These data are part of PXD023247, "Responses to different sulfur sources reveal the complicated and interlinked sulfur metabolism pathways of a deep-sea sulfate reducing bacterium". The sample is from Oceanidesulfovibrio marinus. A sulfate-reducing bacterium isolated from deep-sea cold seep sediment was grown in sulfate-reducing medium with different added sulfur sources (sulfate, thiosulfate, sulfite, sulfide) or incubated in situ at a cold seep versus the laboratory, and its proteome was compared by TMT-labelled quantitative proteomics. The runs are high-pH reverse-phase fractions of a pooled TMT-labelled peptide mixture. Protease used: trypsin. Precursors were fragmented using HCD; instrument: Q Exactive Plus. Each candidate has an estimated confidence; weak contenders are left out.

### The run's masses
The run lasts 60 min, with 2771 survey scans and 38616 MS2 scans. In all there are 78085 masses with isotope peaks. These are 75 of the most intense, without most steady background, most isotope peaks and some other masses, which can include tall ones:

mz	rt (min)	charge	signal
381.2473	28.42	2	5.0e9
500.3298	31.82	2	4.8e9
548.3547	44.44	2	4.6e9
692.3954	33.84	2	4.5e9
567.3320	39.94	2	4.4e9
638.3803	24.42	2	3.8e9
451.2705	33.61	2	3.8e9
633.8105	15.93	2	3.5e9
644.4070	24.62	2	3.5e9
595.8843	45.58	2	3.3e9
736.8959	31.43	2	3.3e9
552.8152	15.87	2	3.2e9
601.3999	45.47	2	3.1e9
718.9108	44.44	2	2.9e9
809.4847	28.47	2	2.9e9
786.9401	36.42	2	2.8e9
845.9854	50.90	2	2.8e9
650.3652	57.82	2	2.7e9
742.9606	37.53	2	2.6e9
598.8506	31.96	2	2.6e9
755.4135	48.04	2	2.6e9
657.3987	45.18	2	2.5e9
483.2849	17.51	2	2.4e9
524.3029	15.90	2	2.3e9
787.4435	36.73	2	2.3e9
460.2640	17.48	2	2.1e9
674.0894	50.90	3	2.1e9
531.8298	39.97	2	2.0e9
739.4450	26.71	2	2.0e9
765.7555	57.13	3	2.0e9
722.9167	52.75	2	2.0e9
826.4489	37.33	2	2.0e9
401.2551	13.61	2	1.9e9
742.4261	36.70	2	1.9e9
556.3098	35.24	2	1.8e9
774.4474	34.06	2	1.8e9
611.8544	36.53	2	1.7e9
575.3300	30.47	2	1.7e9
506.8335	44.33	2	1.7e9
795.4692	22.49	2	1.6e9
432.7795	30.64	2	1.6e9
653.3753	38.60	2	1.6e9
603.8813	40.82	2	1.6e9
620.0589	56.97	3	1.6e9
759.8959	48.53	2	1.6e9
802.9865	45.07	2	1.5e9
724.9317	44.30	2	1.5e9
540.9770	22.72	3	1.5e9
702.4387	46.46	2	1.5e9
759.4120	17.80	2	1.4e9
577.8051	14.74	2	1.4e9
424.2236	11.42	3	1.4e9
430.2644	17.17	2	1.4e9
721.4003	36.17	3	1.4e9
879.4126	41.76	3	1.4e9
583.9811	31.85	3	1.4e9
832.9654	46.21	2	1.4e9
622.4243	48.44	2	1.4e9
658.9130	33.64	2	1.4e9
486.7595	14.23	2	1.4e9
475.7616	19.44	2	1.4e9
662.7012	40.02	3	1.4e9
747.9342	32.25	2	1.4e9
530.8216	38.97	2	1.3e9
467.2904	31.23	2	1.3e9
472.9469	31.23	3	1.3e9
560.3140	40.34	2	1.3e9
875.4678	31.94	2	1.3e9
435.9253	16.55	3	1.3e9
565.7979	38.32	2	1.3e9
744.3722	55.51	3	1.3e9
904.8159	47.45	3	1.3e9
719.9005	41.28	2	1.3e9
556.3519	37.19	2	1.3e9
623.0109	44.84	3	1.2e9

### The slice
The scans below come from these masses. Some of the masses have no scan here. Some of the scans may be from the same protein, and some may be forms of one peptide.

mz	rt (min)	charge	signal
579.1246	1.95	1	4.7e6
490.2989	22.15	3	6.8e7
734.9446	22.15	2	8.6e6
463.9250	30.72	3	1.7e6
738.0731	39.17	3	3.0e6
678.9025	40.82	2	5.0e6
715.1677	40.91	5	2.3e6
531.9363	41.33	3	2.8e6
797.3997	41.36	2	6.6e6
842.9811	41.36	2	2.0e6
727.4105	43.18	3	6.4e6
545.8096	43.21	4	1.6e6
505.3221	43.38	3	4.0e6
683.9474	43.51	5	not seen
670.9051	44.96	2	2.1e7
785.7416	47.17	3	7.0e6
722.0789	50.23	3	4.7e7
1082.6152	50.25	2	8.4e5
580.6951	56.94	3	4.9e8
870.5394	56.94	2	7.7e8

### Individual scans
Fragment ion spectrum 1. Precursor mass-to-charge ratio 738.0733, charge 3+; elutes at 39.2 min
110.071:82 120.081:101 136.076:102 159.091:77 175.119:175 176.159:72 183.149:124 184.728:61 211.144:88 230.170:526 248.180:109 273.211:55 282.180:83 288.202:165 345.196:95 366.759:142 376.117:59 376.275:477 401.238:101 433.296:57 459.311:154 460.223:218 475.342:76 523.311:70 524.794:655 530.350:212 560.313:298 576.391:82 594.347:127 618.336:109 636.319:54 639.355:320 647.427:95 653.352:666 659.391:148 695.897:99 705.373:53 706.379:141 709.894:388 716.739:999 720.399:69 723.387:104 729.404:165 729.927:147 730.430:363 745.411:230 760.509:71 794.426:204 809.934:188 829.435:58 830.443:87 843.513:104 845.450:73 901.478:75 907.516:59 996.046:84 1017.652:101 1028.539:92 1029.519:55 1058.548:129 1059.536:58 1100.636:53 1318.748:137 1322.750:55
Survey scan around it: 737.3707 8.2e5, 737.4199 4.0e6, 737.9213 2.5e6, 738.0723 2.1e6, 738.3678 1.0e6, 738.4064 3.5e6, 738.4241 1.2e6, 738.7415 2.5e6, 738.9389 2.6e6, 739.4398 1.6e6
What each peak is: {"716.739": "precursor-CH4SO^3", "653.352": "b6^2", "524.794": "b4^2", "230.170": "intact tag", "376.275": "y1", "709.894": "b7^2", "730.430": "y5-CH4SO", "560.313": "b5^2", "745.411": "b8^2", "530.350": "y3-CH4SO", "794.426": "y5", "809.934": "b9^2", "459.311": "y2-CH4SO", "659.391": "y4-CH4SO", "594.347": "y3", "843.513": "y6-CH4SO", "723.387": "y4", "159.091": "imm(W)", "845.450": "b10^2", "523.311": "y2", "907.516": "y6", "705.373": "y4-H2O"}
What it could be: {"(tmt)-K(tmt)QW(diox)DAWIAEAM(ox)K(tmt)": "85%", "anything else": "15%"}

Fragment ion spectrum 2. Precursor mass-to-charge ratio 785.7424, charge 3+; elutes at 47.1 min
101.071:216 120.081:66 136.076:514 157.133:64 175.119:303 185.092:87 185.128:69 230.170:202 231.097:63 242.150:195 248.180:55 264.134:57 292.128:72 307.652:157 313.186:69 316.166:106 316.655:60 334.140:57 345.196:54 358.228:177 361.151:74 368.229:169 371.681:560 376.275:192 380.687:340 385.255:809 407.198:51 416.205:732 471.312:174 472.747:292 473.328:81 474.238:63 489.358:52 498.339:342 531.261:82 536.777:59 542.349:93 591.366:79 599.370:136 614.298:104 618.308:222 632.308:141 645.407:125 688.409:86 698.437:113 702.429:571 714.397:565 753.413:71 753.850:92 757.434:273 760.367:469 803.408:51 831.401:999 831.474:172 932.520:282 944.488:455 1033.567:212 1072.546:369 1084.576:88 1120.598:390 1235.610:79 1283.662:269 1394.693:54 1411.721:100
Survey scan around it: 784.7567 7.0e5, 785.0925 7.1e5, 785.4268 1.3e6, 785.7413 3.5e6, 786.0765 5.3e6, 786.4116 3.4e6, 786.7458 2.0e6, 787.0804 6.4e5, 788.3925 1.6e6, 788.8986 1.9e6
What each peak is: {"831.401": "b6", "385.255": "y3", "702.429": "y6", "136.076": "imm(Y)", "760.367": "b5", "944.488": "b7", "1120.598": "y10", "1072.546": "b8", "498.339": "y4", "175.119": "y1", "932.520": "y8", "1283.662": "y11", "101.071": "imm(Q)", "1033.567": "y9", "230.170": "intact tag", "242.150": "internal LQ", "831.474": "y7", "368.229": "y3-NH3", "632.308": "b4", "645.407": "y5", "614.298": "b4-H2O", "1411.721": "y12", "531.261": "b3", "1235.610": "b9", "292.128": "internal QY", "185.128": "internal AL", "313.186": "internal QAL", "120.081": "imm(F)", "157.133": "internal AL-CO", "474.238": "b2", "231.097": "internal TE", "264.134": "internal QY-CO", "334.140": "internal EGF", "345.196": "b1", "1394.693": "y12-NH3", "803.408": "a6"}
What it could be: {"(tmt)-DEGTQALQYSTTEGFLPLR": "99%"}

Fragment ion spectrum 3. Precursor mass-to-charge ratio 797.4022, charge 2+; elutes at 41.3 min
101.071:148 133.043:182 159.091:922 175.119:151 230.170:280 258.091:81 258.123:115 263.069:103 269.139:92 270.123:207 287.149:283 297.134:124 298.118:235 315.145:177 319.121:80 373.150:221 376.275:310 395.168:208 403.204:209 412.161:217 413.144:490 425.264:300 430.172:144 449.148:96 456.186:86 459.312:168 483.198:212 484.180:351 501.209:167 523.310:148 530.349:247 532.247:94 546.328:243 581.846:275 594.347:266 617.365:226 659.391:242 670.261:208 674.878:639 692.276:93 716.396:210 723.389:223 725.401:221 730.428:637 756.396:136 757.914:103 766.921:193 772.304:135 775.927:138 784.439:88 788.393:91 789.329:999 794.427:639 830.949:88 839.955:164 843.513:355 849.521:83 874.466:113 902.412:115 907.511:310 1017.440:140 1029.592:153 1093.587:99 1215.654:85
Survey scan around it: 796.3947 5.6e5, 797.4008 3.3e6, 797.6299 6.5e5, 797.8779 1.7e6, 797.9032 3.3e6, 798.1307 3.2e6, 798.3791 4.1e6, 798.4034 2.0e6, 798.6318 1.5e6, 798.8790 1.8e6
Compared with scan 1, the neutral mass is about 618.41 Da lighter. The peaks in common include scan 1's y1, y2, y3, y4, y5 and y6.
What each peak is: {"159.091": "imm(W)", "794.427": "y5", "730.428": "y5-CH4SO", "413.144": "b3-NH3", "843.513": "y6-CH4SO", "484.180": "b4-NH3", "376.275": "y1", "907.511": "y6", "287.149": "a2", "230.170": "intact tag", "594.347": "y3", "530.349": "y3-CH4SO", "659.391": "y4-CH4SO", "298.118": "b2-NH3", "723.389": "y4", "373.150": "internal WDA", "412.161": "b3-H2O", "483.198": "b4-H2O", "670.261": "b5-NH3", "315.145": "b2", "459.312": "y2-CH4SO", "501.209": "b4", "1029.592": "y7-CH4SO", "523.310": "y2", "101.071": "a1", "430.172": "b3", "297.134": "b2-H2O", "1093.587": "y7", "788.393": "precursor-H2O^2", "1215.654": "y9-CH4SO"}
What it could be: {"QWDAWIAEAM(ox)K(tmt)": "99%"}

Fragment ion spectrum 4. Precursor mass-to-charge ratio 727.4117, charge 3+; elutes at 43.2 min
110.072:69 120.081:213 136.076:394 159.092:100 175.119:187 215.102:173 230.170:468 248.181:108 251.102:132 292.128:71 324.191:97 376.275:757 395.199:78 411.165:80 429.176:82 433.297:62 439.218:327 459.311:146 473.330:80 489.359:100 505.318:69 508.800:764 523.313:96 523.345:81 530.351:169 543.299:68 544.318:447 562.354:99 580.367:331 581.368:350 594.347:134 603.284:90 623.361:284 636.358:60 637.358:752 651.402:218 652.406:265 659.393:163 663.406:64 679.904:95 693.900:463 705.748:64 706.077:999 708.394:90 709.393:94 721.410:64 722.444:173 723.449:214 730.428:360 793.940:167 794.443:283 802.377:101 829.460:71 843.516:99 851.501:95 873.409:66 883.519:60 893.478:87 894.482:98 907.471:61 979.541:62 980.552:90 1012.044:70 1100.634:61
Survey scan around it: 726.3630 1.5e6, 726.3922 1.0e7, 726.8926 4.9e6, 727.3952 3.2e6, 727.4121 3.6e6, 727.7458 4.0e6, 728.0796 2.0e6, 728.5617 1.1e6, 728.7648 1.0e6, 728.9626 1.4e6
Relative to scan 1, the neutral mass is about 31.98 Da lighter. Recurring here: scan 1's y1, y2 and y3. Shifted by that mass, divided by the ion's charge: that scan's b4^2 to 508.800, b5^2 to 544.318, b6^2 to 637.358, b7^2 to 693.900, b9^2 to 793.940.
What each peak is: {"706.077": "precursor-CH4SO^3", "508.800": "b4^2", "376.275": "y1", "637.358": "b6^2", "230.170": "intact tag", "693.900": "b7^2", "544.318": "b5^2", "730.428": "y5-CH4SO", "794.443": "b9^2 13C", "530.351": "y3-CH4SO", "793.940": "b9^2", "659.393": "y4-CH4SO", "459.311": "y2-CH4SO", "594.347": "y3", "159.092": "imm(W)", "843.516": "y6-CH4SO", "523.313": "y2", "829.460": "b10^2", "721.410": "precursor-H2O^3", "1100.634": "y8-CH4SO"}
What it could be: {"(tmt)-K(tmt)QWDAWIAEAM(ox)K(tmt)": "99%"}

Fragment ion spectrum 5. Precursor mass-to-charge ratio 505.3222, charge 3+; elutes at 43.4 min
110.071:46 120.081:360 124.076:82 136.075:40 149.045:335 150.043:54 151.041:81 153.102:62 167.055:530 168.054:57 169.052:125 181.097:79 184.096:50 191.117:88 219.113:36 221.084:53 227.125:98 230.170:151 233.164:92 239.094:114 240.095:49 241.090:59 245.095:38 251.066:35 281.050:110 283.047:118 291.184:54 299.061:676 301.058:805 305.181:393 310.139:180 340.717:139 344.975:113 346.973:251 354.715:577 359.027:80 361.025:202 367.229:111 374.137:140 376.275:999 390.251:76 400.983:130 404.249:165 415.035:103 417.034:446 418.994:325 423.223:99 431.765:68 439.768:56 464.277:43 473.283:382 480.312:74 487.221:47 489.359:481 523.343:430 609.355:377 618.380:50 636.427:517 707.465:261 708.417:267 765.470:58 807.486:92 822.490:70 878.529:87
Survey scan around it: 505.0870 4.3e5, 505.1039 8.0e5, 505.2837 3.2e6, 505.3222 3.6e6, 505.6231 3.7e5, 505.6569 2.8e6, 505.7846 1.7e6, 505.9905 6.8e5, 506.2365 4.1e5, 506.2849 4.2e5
What each peak is: {"376.275": "y1", "354.715": "b4^2", "636.427": "y3", "489.359": "y2", "305.181": "b3^2", "609.355": "b3", "120.081": "imm(F)", "708.417": "b4", "707.465": "y4", "404.249": "b5^2", "230.170": "intact tag", "367.229": "b1", "807.486": "b5", "878.529": "b6", "480.312": "b2", "439.768": "b6^2", "110.071": "imm(H)"}
What it could be: {"(tmt)-HLEVVAFIK(tmt)": "99%"}

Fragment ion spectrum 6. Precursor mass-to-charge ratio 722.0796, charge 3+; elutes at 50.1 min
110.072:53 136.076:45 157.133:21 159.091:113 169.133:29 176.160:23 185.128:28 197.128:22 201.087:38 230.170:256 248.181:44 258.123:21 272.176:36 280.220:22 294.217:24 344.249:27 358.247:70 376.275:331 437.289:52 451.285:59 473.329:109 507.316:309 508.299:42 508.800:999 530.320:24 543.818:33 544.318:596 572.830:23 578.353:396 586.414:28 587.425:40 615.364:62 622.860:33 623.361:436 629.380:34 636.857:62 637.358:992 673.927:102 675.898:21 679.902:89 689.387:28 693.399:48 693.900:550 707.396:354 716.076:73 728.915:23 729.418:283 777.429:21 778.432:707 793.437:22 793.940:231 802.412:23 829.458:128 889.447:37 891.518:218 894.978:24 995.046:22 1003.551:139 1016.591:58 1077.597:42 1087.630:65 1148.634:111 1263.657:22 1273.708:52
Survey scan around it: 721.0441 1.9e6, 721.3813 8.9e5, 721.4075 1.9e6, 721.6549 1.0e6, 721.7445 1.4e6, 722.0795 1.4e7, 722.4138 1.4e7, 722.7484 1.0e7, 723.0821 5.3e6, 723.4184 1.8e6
Relative to scan 4, the neutral mass is about 16.00 Da lighter. Shared peaks include that scan's b4^2, b5^2, b6^2, b7^2, b9^2, b10^2 and y1. Shifted by that mass: that scan's y2 to 507.316, y3 to 578.353.
What each peak is: {"508.800": "b4^2", "637.358": "b6^2", "778.432": "y5", "544.318": "b5^2", "693.900": "b7^2", "578.353": "y3", "707.396": "y4", "376.275": "y1", "507.316": "y2", "729.418": "b8^2", "230.170": "intact tag", "793.940": "b9^2", "891.518": "y6", "829.458": "b10^2", "159.091": "imm(W)", "1148.634": "y8", "716.076": "precursor-H2O^3", "358.247": "b2^2", "1087.630": "b5", "451.285": "b3^2", "1016.591": "b4", "1273.708": "b6", "1077.597": "y7", "587.425": "b1", "201.087": "internal AE", "689.387": "y4-H2O", "185.128": "internal IA", "894.978": "b11^2", "294.217": "b1^2", "1263.657": "y9", "258.123": "internal AW", "157.133": "internal IA-CO"}
What it could be: {"(tmt)-K(tmt)QWDAWIAEAMK(tmt)": "99%"}

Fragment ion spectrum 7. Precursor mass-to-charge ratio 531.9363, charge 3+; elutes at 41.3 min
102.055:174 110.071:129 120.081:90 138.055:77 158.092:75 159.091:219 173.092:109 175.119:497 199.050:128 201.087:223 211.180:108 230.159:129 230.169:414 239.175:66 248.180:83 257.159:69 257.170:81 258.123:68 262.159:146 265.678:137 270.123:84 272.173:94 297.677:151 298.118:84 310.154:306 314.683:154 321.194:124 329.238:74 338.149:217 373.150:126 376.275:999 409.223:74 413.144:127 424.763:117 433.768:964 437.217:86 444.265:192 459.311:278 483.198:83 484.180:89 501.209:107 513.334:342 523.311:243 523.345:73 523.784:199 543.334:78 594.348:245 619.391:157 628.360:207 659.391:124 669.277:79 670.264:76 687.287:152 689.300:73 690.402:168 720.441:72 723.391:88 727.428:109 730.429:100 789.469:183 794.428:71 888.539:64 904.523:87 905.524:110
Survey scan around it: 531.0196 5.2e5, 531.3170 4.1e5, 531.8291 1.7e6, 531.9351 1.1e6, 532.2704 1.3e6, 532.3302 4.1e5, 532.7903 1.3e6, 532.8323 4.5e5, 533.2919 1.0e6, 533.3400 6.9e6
Same neutral mass as scan 3, in a different charge state and at about the same time. Shared peaks include that scan's b4, y1, y2, y3, y4 and y5.
What each peak is: {"376.275": "y1", "230.169": "intact tag", "459.311": "y2-CH4SO", "594.348": "y3", "523.311": "y2", "159.091": "imm(W)", "102.055": "imm(E)", "687.287": "b5", "297.677": "y3^2", "262.159": "y2^2", "265.678": "y3-CH4SO^2", "230.159": "y2-CH4SO^2", "413.144": "b3-NH3", "373.150": "internal WDA", "659.391": "y4-CH4SO", "501.209": "b4", "730.429": "y5-CH4SO", "484.180": "b4-NH3", "723.391": "y4", "298.118": "b2-NH3", "483.198": "b4-H2O", "669.277": "b5-H2O", "670.264": "b5-NH3", "794.428": "y5"}
What it could be: {"QWDAWIAEAM(ox)K(tmt)": "99%"}

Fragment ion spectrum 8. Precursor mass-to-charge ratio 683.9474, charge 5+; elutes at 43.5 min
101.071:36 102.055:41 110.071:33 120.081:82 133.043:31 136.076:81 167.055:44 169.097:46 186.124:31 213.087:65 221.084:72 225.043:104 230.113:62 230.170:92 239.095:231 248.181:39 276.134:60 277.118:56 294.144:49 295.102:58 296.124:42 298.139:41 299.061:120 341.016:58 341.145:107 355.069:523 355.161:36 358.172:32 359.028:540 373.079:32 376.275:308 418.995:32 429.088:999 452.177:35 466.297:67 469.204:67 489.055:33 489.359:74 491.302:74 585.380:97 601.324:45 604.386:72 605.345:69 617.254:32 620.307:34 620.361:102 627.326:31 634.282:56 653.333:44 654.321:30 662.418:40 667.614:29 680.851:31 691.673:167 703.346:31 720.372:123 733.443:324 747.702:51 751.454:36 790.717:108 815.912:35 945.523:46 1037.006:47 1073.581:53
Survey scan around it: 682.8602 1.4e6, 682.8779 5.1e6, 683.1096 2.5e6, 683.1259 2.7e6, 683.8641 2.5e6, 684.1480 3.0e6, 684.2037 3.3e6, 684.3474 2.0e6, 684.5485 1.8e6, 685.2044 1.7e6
What each peak is: {"376.275": "y1", "691.673": "b16^3", "720.372": "y4", "790.717": "b19^3", "230.170": "intact tag", "136.076": "imm(Y)", "491.302": "y2", "605.345": "y3", "747.702": "b18^3", "1037.006": "b16^2", "653.333": "b15^3", "102.055": "imm(E)", "815.912": "b12^2", "620.307": "b14^3", "110.071": "imm(H)", "703.346": "y4-NH3"}
What it could be: {"(tmt)-DGRPLDYLGHYNPMVDPAEINVDNDK(tmt)": "90%"}

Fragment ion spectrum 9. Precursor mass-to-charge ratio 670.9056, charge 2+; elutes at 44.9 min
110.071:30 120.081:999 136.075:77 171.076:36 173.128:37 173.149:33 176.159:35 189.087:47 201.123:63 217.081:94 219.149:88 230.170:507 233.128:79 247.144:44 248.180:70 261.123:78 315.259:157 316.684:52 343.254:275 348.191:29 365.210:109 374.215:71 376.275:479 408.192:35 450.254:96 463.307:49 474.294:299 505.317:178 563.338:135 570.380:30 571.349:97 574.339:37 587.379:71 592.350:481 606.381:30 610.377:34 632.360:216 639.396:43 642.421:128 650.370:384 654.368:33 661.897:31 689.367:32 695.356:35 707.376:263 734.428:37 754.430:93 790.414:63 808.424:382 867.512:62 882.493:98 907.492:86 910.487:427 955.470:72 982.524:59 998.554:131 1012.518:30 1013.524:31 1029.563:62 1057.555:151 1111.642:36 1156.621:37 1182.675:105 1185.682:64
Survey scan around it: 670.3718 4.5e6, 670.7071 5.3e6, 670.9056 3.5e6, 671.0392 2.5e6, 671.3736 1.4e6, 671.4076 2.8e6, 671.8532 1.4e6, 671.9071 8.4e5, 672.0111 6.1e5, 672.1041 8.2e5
What each peak is: {"120.081": "imm(F)", "230.170": "intact tag", "376.275": "y1", "474.294": "b2", "343.254": "b1", "315.259": "a1", "998.554": "y7", "754.430": "y5", "587.379": "b3", "867.512": "y6", "463.307": "y2", "610.377": "y3", "661.897": "precursor-H2O^2"}
What it could be: {"(tmt)-IMLGSFSK(tmt)": "99%"}

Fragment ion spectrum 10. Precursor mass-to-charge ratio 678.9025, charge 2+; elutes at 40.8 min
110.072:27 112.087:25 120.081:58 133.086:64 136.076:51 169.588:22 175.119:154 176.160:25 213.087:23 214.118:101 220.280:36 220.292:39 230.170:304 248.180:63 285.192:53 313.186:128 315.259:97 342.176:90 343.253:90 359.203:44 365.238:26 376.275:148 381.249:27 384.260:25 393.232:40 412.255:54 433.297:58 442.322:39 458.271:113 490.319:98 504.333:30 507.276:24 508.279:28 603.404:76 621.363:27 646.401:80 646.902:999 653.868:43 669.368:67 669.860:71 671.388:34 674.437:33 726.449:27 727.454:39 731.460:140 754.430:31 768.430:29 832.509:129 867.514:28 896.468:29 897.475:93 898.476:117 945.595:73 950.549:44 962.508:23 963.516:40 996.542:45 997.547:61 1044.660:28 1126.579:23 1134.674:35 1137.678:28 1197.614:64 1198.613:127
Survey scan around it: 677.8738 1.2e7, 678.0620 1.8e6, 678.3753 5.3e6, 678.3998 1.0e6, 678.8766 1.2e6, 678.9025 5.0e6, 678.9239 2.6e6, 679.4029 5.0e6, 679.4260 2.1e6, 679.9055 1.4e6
Relative to scan 9, this peptide measures about 15.99 Da heavier. Recurring here: that scan's b1, y1, y5 and y6.
What each peak is: {"646.902": "precursor-CH4SO^2", "230.170": "intact tag", "376.275": "y1", "315.259": "a1", "343.253": "b1", "120.081": "imm(F)", "996.542": "y7-H2O", "950.549": "y7-CH4SO", "963.516": "b7-H2O", "754.430": "y5", "867.514": "y6"}
What it could be: {"(tmt)-IM(ox)LGSFSK(tmt)": "90%"}

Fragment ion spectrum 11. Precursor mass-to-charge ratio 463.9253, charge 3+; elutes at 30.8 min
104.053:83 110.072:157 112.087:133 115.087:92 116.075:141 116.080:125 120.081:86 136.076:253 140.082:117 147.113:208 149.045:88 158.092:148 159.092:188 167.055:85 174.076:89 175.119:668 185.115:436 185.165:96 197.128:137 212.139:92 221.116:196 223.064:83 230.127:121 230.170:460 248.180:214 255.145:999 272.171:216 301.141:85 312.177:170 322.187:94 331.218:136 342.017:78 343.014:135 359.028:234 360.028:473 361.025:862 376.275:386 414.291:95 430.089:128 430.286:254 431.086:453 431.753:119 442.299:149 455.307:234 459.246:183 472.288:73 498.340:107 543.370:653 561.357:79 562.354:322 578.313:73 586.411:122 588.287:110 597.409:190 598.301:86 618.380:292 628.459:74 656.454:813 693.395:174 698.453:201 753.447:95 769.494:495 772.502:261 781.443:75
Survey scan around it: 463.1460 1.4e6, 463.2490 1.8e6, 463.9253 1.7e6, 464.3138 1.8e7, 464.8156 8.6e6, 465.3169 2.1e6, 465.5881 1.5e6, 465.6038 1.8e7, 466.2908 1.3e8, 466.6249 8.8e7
What each peak is: {"230.170": "intact tag", "376.275": "y1", "562.354": "y2", "159.092": "imm(W)", "693.395": "y3", "110.072": "imm(H)", "598.301": "b5", "104.053": "imm(M)"}
What it could be: {"M(ox)VTHIVMWK(tmt)": "55%", "anything else": "45%"}

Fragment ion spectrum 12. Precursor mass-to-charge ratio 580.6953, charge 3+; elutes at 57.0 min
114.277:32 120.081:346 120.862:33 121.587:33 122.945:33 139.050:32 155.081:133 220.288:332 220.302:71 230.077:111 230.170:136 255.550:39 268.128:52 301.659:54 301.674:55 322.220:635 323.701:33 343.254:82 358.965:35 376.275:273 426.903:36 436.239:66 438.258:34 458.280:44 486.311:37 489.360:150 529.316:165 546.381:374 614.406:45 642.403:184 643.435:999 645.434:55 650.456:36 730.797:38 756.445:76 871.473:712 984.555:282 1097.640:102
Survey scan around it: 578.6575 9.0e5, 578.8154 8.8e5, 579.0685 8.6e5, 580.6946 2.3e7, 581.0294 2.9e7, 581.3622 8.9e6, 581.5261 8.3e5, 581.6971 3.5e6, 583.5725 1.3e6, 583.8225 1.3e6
What each peak is: {"643.435": "y4", "871.473": "b6", "322.220": "y4^2", "546.381": "y3", "984.555": "b7", "376.275": "y1", "642.403": "b4", "529.316": "b3", "489.360": "y2", "230.170": "intact tag", "155.081": "internal PG", "230.077": "internal ND", "1097.640": "b8", "343.254": "b1", "756.445": "b5", "614.406": "a4", "458.280": "b2"}
What it could be: {"(tmt)-LDAINDLIPGLK(tmt)": "99%"}

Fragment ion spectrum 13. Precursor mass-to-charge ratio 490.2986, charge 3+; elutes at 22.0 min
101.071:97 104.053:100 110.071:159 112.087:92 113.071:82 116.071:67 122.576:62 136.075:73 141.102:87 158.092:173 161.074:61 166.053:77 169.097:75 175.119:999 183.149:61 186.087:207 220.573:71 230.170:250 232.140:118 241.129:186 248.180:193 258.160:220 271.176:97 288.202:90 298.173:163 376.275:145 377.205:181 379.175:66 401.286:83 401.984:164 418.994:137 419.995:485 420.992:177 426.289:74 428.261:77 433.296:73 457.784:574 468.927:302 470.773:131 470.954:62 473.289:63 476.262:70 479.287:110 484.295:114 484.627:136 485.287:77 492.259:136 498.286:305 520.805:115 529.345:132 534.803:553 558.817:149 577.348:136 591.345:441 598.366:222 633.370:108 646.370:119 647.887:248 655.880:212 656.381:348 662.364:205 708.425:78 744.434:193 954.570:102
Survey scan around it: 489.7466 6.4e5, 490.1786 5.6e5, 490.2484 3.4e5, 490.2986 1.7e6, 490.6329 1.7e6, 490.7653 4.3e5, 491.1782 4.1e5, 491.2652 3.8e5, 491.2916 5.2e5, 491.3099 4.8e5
What each peak is: {"175.119": "y1", "534.803": "b7^2", "591.345": "b8^2", "498.286": "b2-NH3", "230.170": "intact tag", "647.887": "b9^2", "258.160": "b2^2", "744.434": "y6", "158.092": "y1-NH3", "298.173": "b3-NH3^2", "484.627": "precursor-NH3^3", "529.345": "y4", "470.773": "b6^2", "484.295": "precursor-H2O^3", "954.570": "y8", "101.071": "imm(Q)", "271.176": "y2-NH3", "112.087": "imm(R-NH3)", "288.202": "y2", "401.286": "y3", "708.425": "b4-NH3"}
What it could be: {"(tmt)-ERPLSQQILR": "99%"}

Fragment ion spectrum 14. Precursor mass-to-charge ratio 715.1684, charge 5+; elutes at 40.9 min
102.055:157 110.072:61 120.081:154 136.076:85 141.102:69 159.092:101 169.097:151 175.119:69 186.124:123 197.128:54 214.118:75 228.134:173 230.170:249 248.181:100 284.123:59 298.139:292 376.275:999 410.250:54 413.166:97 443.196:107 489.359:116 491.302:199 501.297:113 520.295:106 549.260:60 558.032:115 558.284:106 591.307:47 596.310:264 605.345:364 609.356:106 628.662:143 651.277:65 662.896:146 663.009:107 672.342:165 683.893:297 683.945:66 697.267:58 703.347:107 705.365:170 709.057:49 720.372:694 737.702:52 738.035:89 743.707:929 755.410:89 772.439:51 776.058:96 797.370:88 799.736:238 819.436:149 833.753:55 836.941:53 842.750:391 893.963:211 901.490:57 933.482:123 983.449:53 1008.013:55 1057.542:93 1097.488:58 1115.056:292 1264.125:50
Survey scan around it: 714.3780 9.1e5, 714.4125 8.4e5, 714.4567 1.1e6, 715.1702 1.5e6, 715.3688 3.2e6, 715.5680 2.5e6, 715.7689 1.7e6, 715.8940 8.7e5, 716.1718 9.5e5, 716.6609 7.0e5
Against scan 8, the neutral mass is about 156.11 Da heavier. Recurring here: scan 8's y1, y2, y3 and y4. Shifted by that mass, divided by the ion's charge: scan 8's b12^2 to 893.963 (b13^2 here), b15^3 to 705.365 (b16^3 here), b16^2 to 1115.056 (b17^2 here), b16^3 to 743.707 (b17^3 here), b18^3 to 799.736 (b19^3 here).
What each peak is: {"376.275": "y1", "743.707": "b17^3", "720.372": "y4", "842.750": "b20^3", "605.345": "y3", "298.139": "internal PAE", "1115.056": "b17^2", "596.310": "b13^3", "230.170": "intact tag", "799.736": "b19^3", "893.963": "b13^2", "491.302": "y2", "228.134": "internal IN", "705.365": "b16^3", "102.055": "imm(E)", "169.097": "internal PA", "819.436": "y5", "628.662": "b14^3", "933.482": "y6", "186.124": "internal NV-CO", "501.297": "b2", "703.347": "y4-NH3", "443.196": "internal PMVD", "520.295": "b7^2", "413.166": "internal DPAE", "776.058": "b18^3", "1057.542": "b16^2", "755.410": "b11^2", "136.076": "imm(Y)", "214.118": "internal NV", "141.102": "internal PA-CO", "110.072": "imm(H)", "284.123": "internal DPA", "1008.013": "b15^2", "836.941": "b12^2"}
What it could be: {"(tmt)-RDGRPLDYLGHYNPMVDPAEINVDNDK(tmt)": "99%"}

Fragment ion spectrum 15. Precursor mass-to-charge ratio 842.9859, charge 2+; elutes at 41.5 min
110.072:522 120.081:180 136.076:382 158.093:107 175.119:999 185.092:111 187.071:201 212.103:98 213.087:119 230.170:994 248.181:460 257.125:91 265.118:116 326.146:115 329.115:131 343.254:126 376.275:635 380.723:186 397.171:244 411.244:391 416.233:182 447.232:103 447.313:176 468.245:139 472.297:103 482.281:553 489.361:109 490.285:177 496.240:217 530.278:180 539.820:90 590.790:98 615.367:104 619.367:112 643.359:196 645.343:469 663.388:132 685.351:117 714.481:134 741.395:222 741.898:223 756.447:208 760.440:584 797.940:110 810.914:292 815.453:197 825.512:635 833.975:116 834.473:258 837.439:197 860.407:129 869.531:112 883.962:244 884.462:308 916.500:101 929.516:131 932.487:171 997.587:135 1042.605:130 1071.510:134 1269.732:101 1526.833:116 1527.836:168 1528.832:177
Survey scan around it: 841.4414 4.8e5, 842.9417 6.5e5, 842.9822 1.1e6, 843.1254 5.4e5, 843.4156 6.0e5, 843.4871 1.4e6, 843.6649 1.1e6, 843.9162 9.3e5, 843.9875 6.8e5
What each peak is: {"175.119": "y1", "230.170": "intact tag", "834.473": "precursor-NH3^2", "756.447": "b5", "643.359": "b4", "416.233": "b2", "530.278": "b3", "997.587": "b7", "929.516": "y9", "1042.605": "y10", "833.975": "precursor-H2O^2", "869.531": "b6", "158.093": "y1-NH3", "615.367": "a4", "447.232": "y5", "1269.732": "y12"}
What it could be: {"(tmt)-GENILLQIQAGSGR": "99%"}

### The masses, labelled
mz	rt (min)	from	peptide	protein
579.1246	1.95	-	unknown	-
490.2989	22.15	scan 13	(tmt)-ERPLSQQILR	Fic family protein (A0ABX6NKT3)
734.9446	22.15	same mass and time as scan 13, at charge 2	(tmt)-ERPLSQQILR	Fic family protein (A0ABX6NKT3)
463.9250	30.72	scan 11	M(ox)VTHIVMWK(tmt) (uncertain)	Dabb family protein (A0A6P1ZHN5), if the peptide is right
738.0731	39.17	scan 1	(tmt)-K(tmt)QW(diox)DAWIAEAM(ox)K(tmt)	proX
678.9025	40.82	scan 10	(tmt)-IM(ox)LGSFSK(tmt)	PLP-dependent aminotransferase family protein (A0ABX6NES7)
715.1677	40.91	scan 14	(tmt)-RDGRPLDYLGHYNPMVDPAEINVDNDK(tmt)	rpsP
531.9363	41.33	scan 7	QWDAWIAEAM(ox)K(tmt)	proX
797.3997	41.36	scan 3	QWDAWIAEAM(ox)K(tmt)	proX
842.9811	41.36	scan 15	(tmt)-GENILLQIQAGSGR	Fic family protein (A0ABX6NKT3)
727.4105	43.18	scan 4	(tmt)-K(tmt)QWDAWIAEAM(ox)K(tmt)	proX
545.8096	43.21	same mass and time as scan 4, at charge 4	(tmt)-K(tmt)QWDAWIAEAM(ox)K(tmt)	proX
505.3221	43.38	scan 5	(tmt)-HLEVVAFIK(tmt)	Dabb family protein (A0A6P1ZHN5)
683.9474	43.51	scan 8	(tmt)-DGRPLDYLGHYNPMVDPAEINVDNDK(tmt)	rpsP
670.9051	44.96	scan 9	(tmt)-IMLGSFSK(tmt)	PLP-dependent aminotransferase family protein (A0ABX6NES7)
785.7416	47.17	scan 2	(tmt)-DEGTQALQYSTTEGFLPLR	PLP-dependent aminotransferase family protein (A0ABX6NES7)
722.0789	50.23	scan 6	(tmt)-K(tmt)QWDAWIAEAMK(tmt)	proX
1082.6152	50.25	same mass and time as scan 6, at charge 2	(tmt)-K(tmt)QWDAWIAEAMK(tmt)	proX
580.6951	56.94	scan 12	(tmt)-LDAINDLIPGLK(tmt)	Dabb family protein (A0A6P1ZHN5)
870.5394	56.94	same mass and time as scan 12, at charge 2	(tmt)-LDAINDLIPGLK(tmt)	Dabb family protein (A0A6P1ZHN5)

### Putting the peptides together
- Scans 1, 3, 4, 6 and 7: 2 peptides of Glycine betaine/L-proline ABC transporter substrate-binding protein ProX (proX, A0A6P1ZF96). These scans cover residues 329-340 of its 343 residues.
- Scans 2, 9 and 10: 2 peptides of PLP-dependent aminotransferase family protein (E8L03_04630, A0ABX6NES7). These scans cover residues 62-80 and 233-240 of its 400 residues.
- Scans 5 and 12: 2 peptides of Dabb family protein (DQK91_08860, A0A6P1ZHN5). These scans cover residues 26-37 and 75-83 of its 96 residues. Scan 11 may belong here too.
- Scans 8 and 14: 2 peptides of Small ribosomal subunit protein bS16 (rpsP, A0A6P1ZKR2). These scans cover residues 29-55 of its 81 residues.
- Scans 13 and 15: 2 peptides of Fic family protein (E8L03_10890, A0ABX6NKT3). These scans cover residues 114-123 and 342-355 of its 375 residues.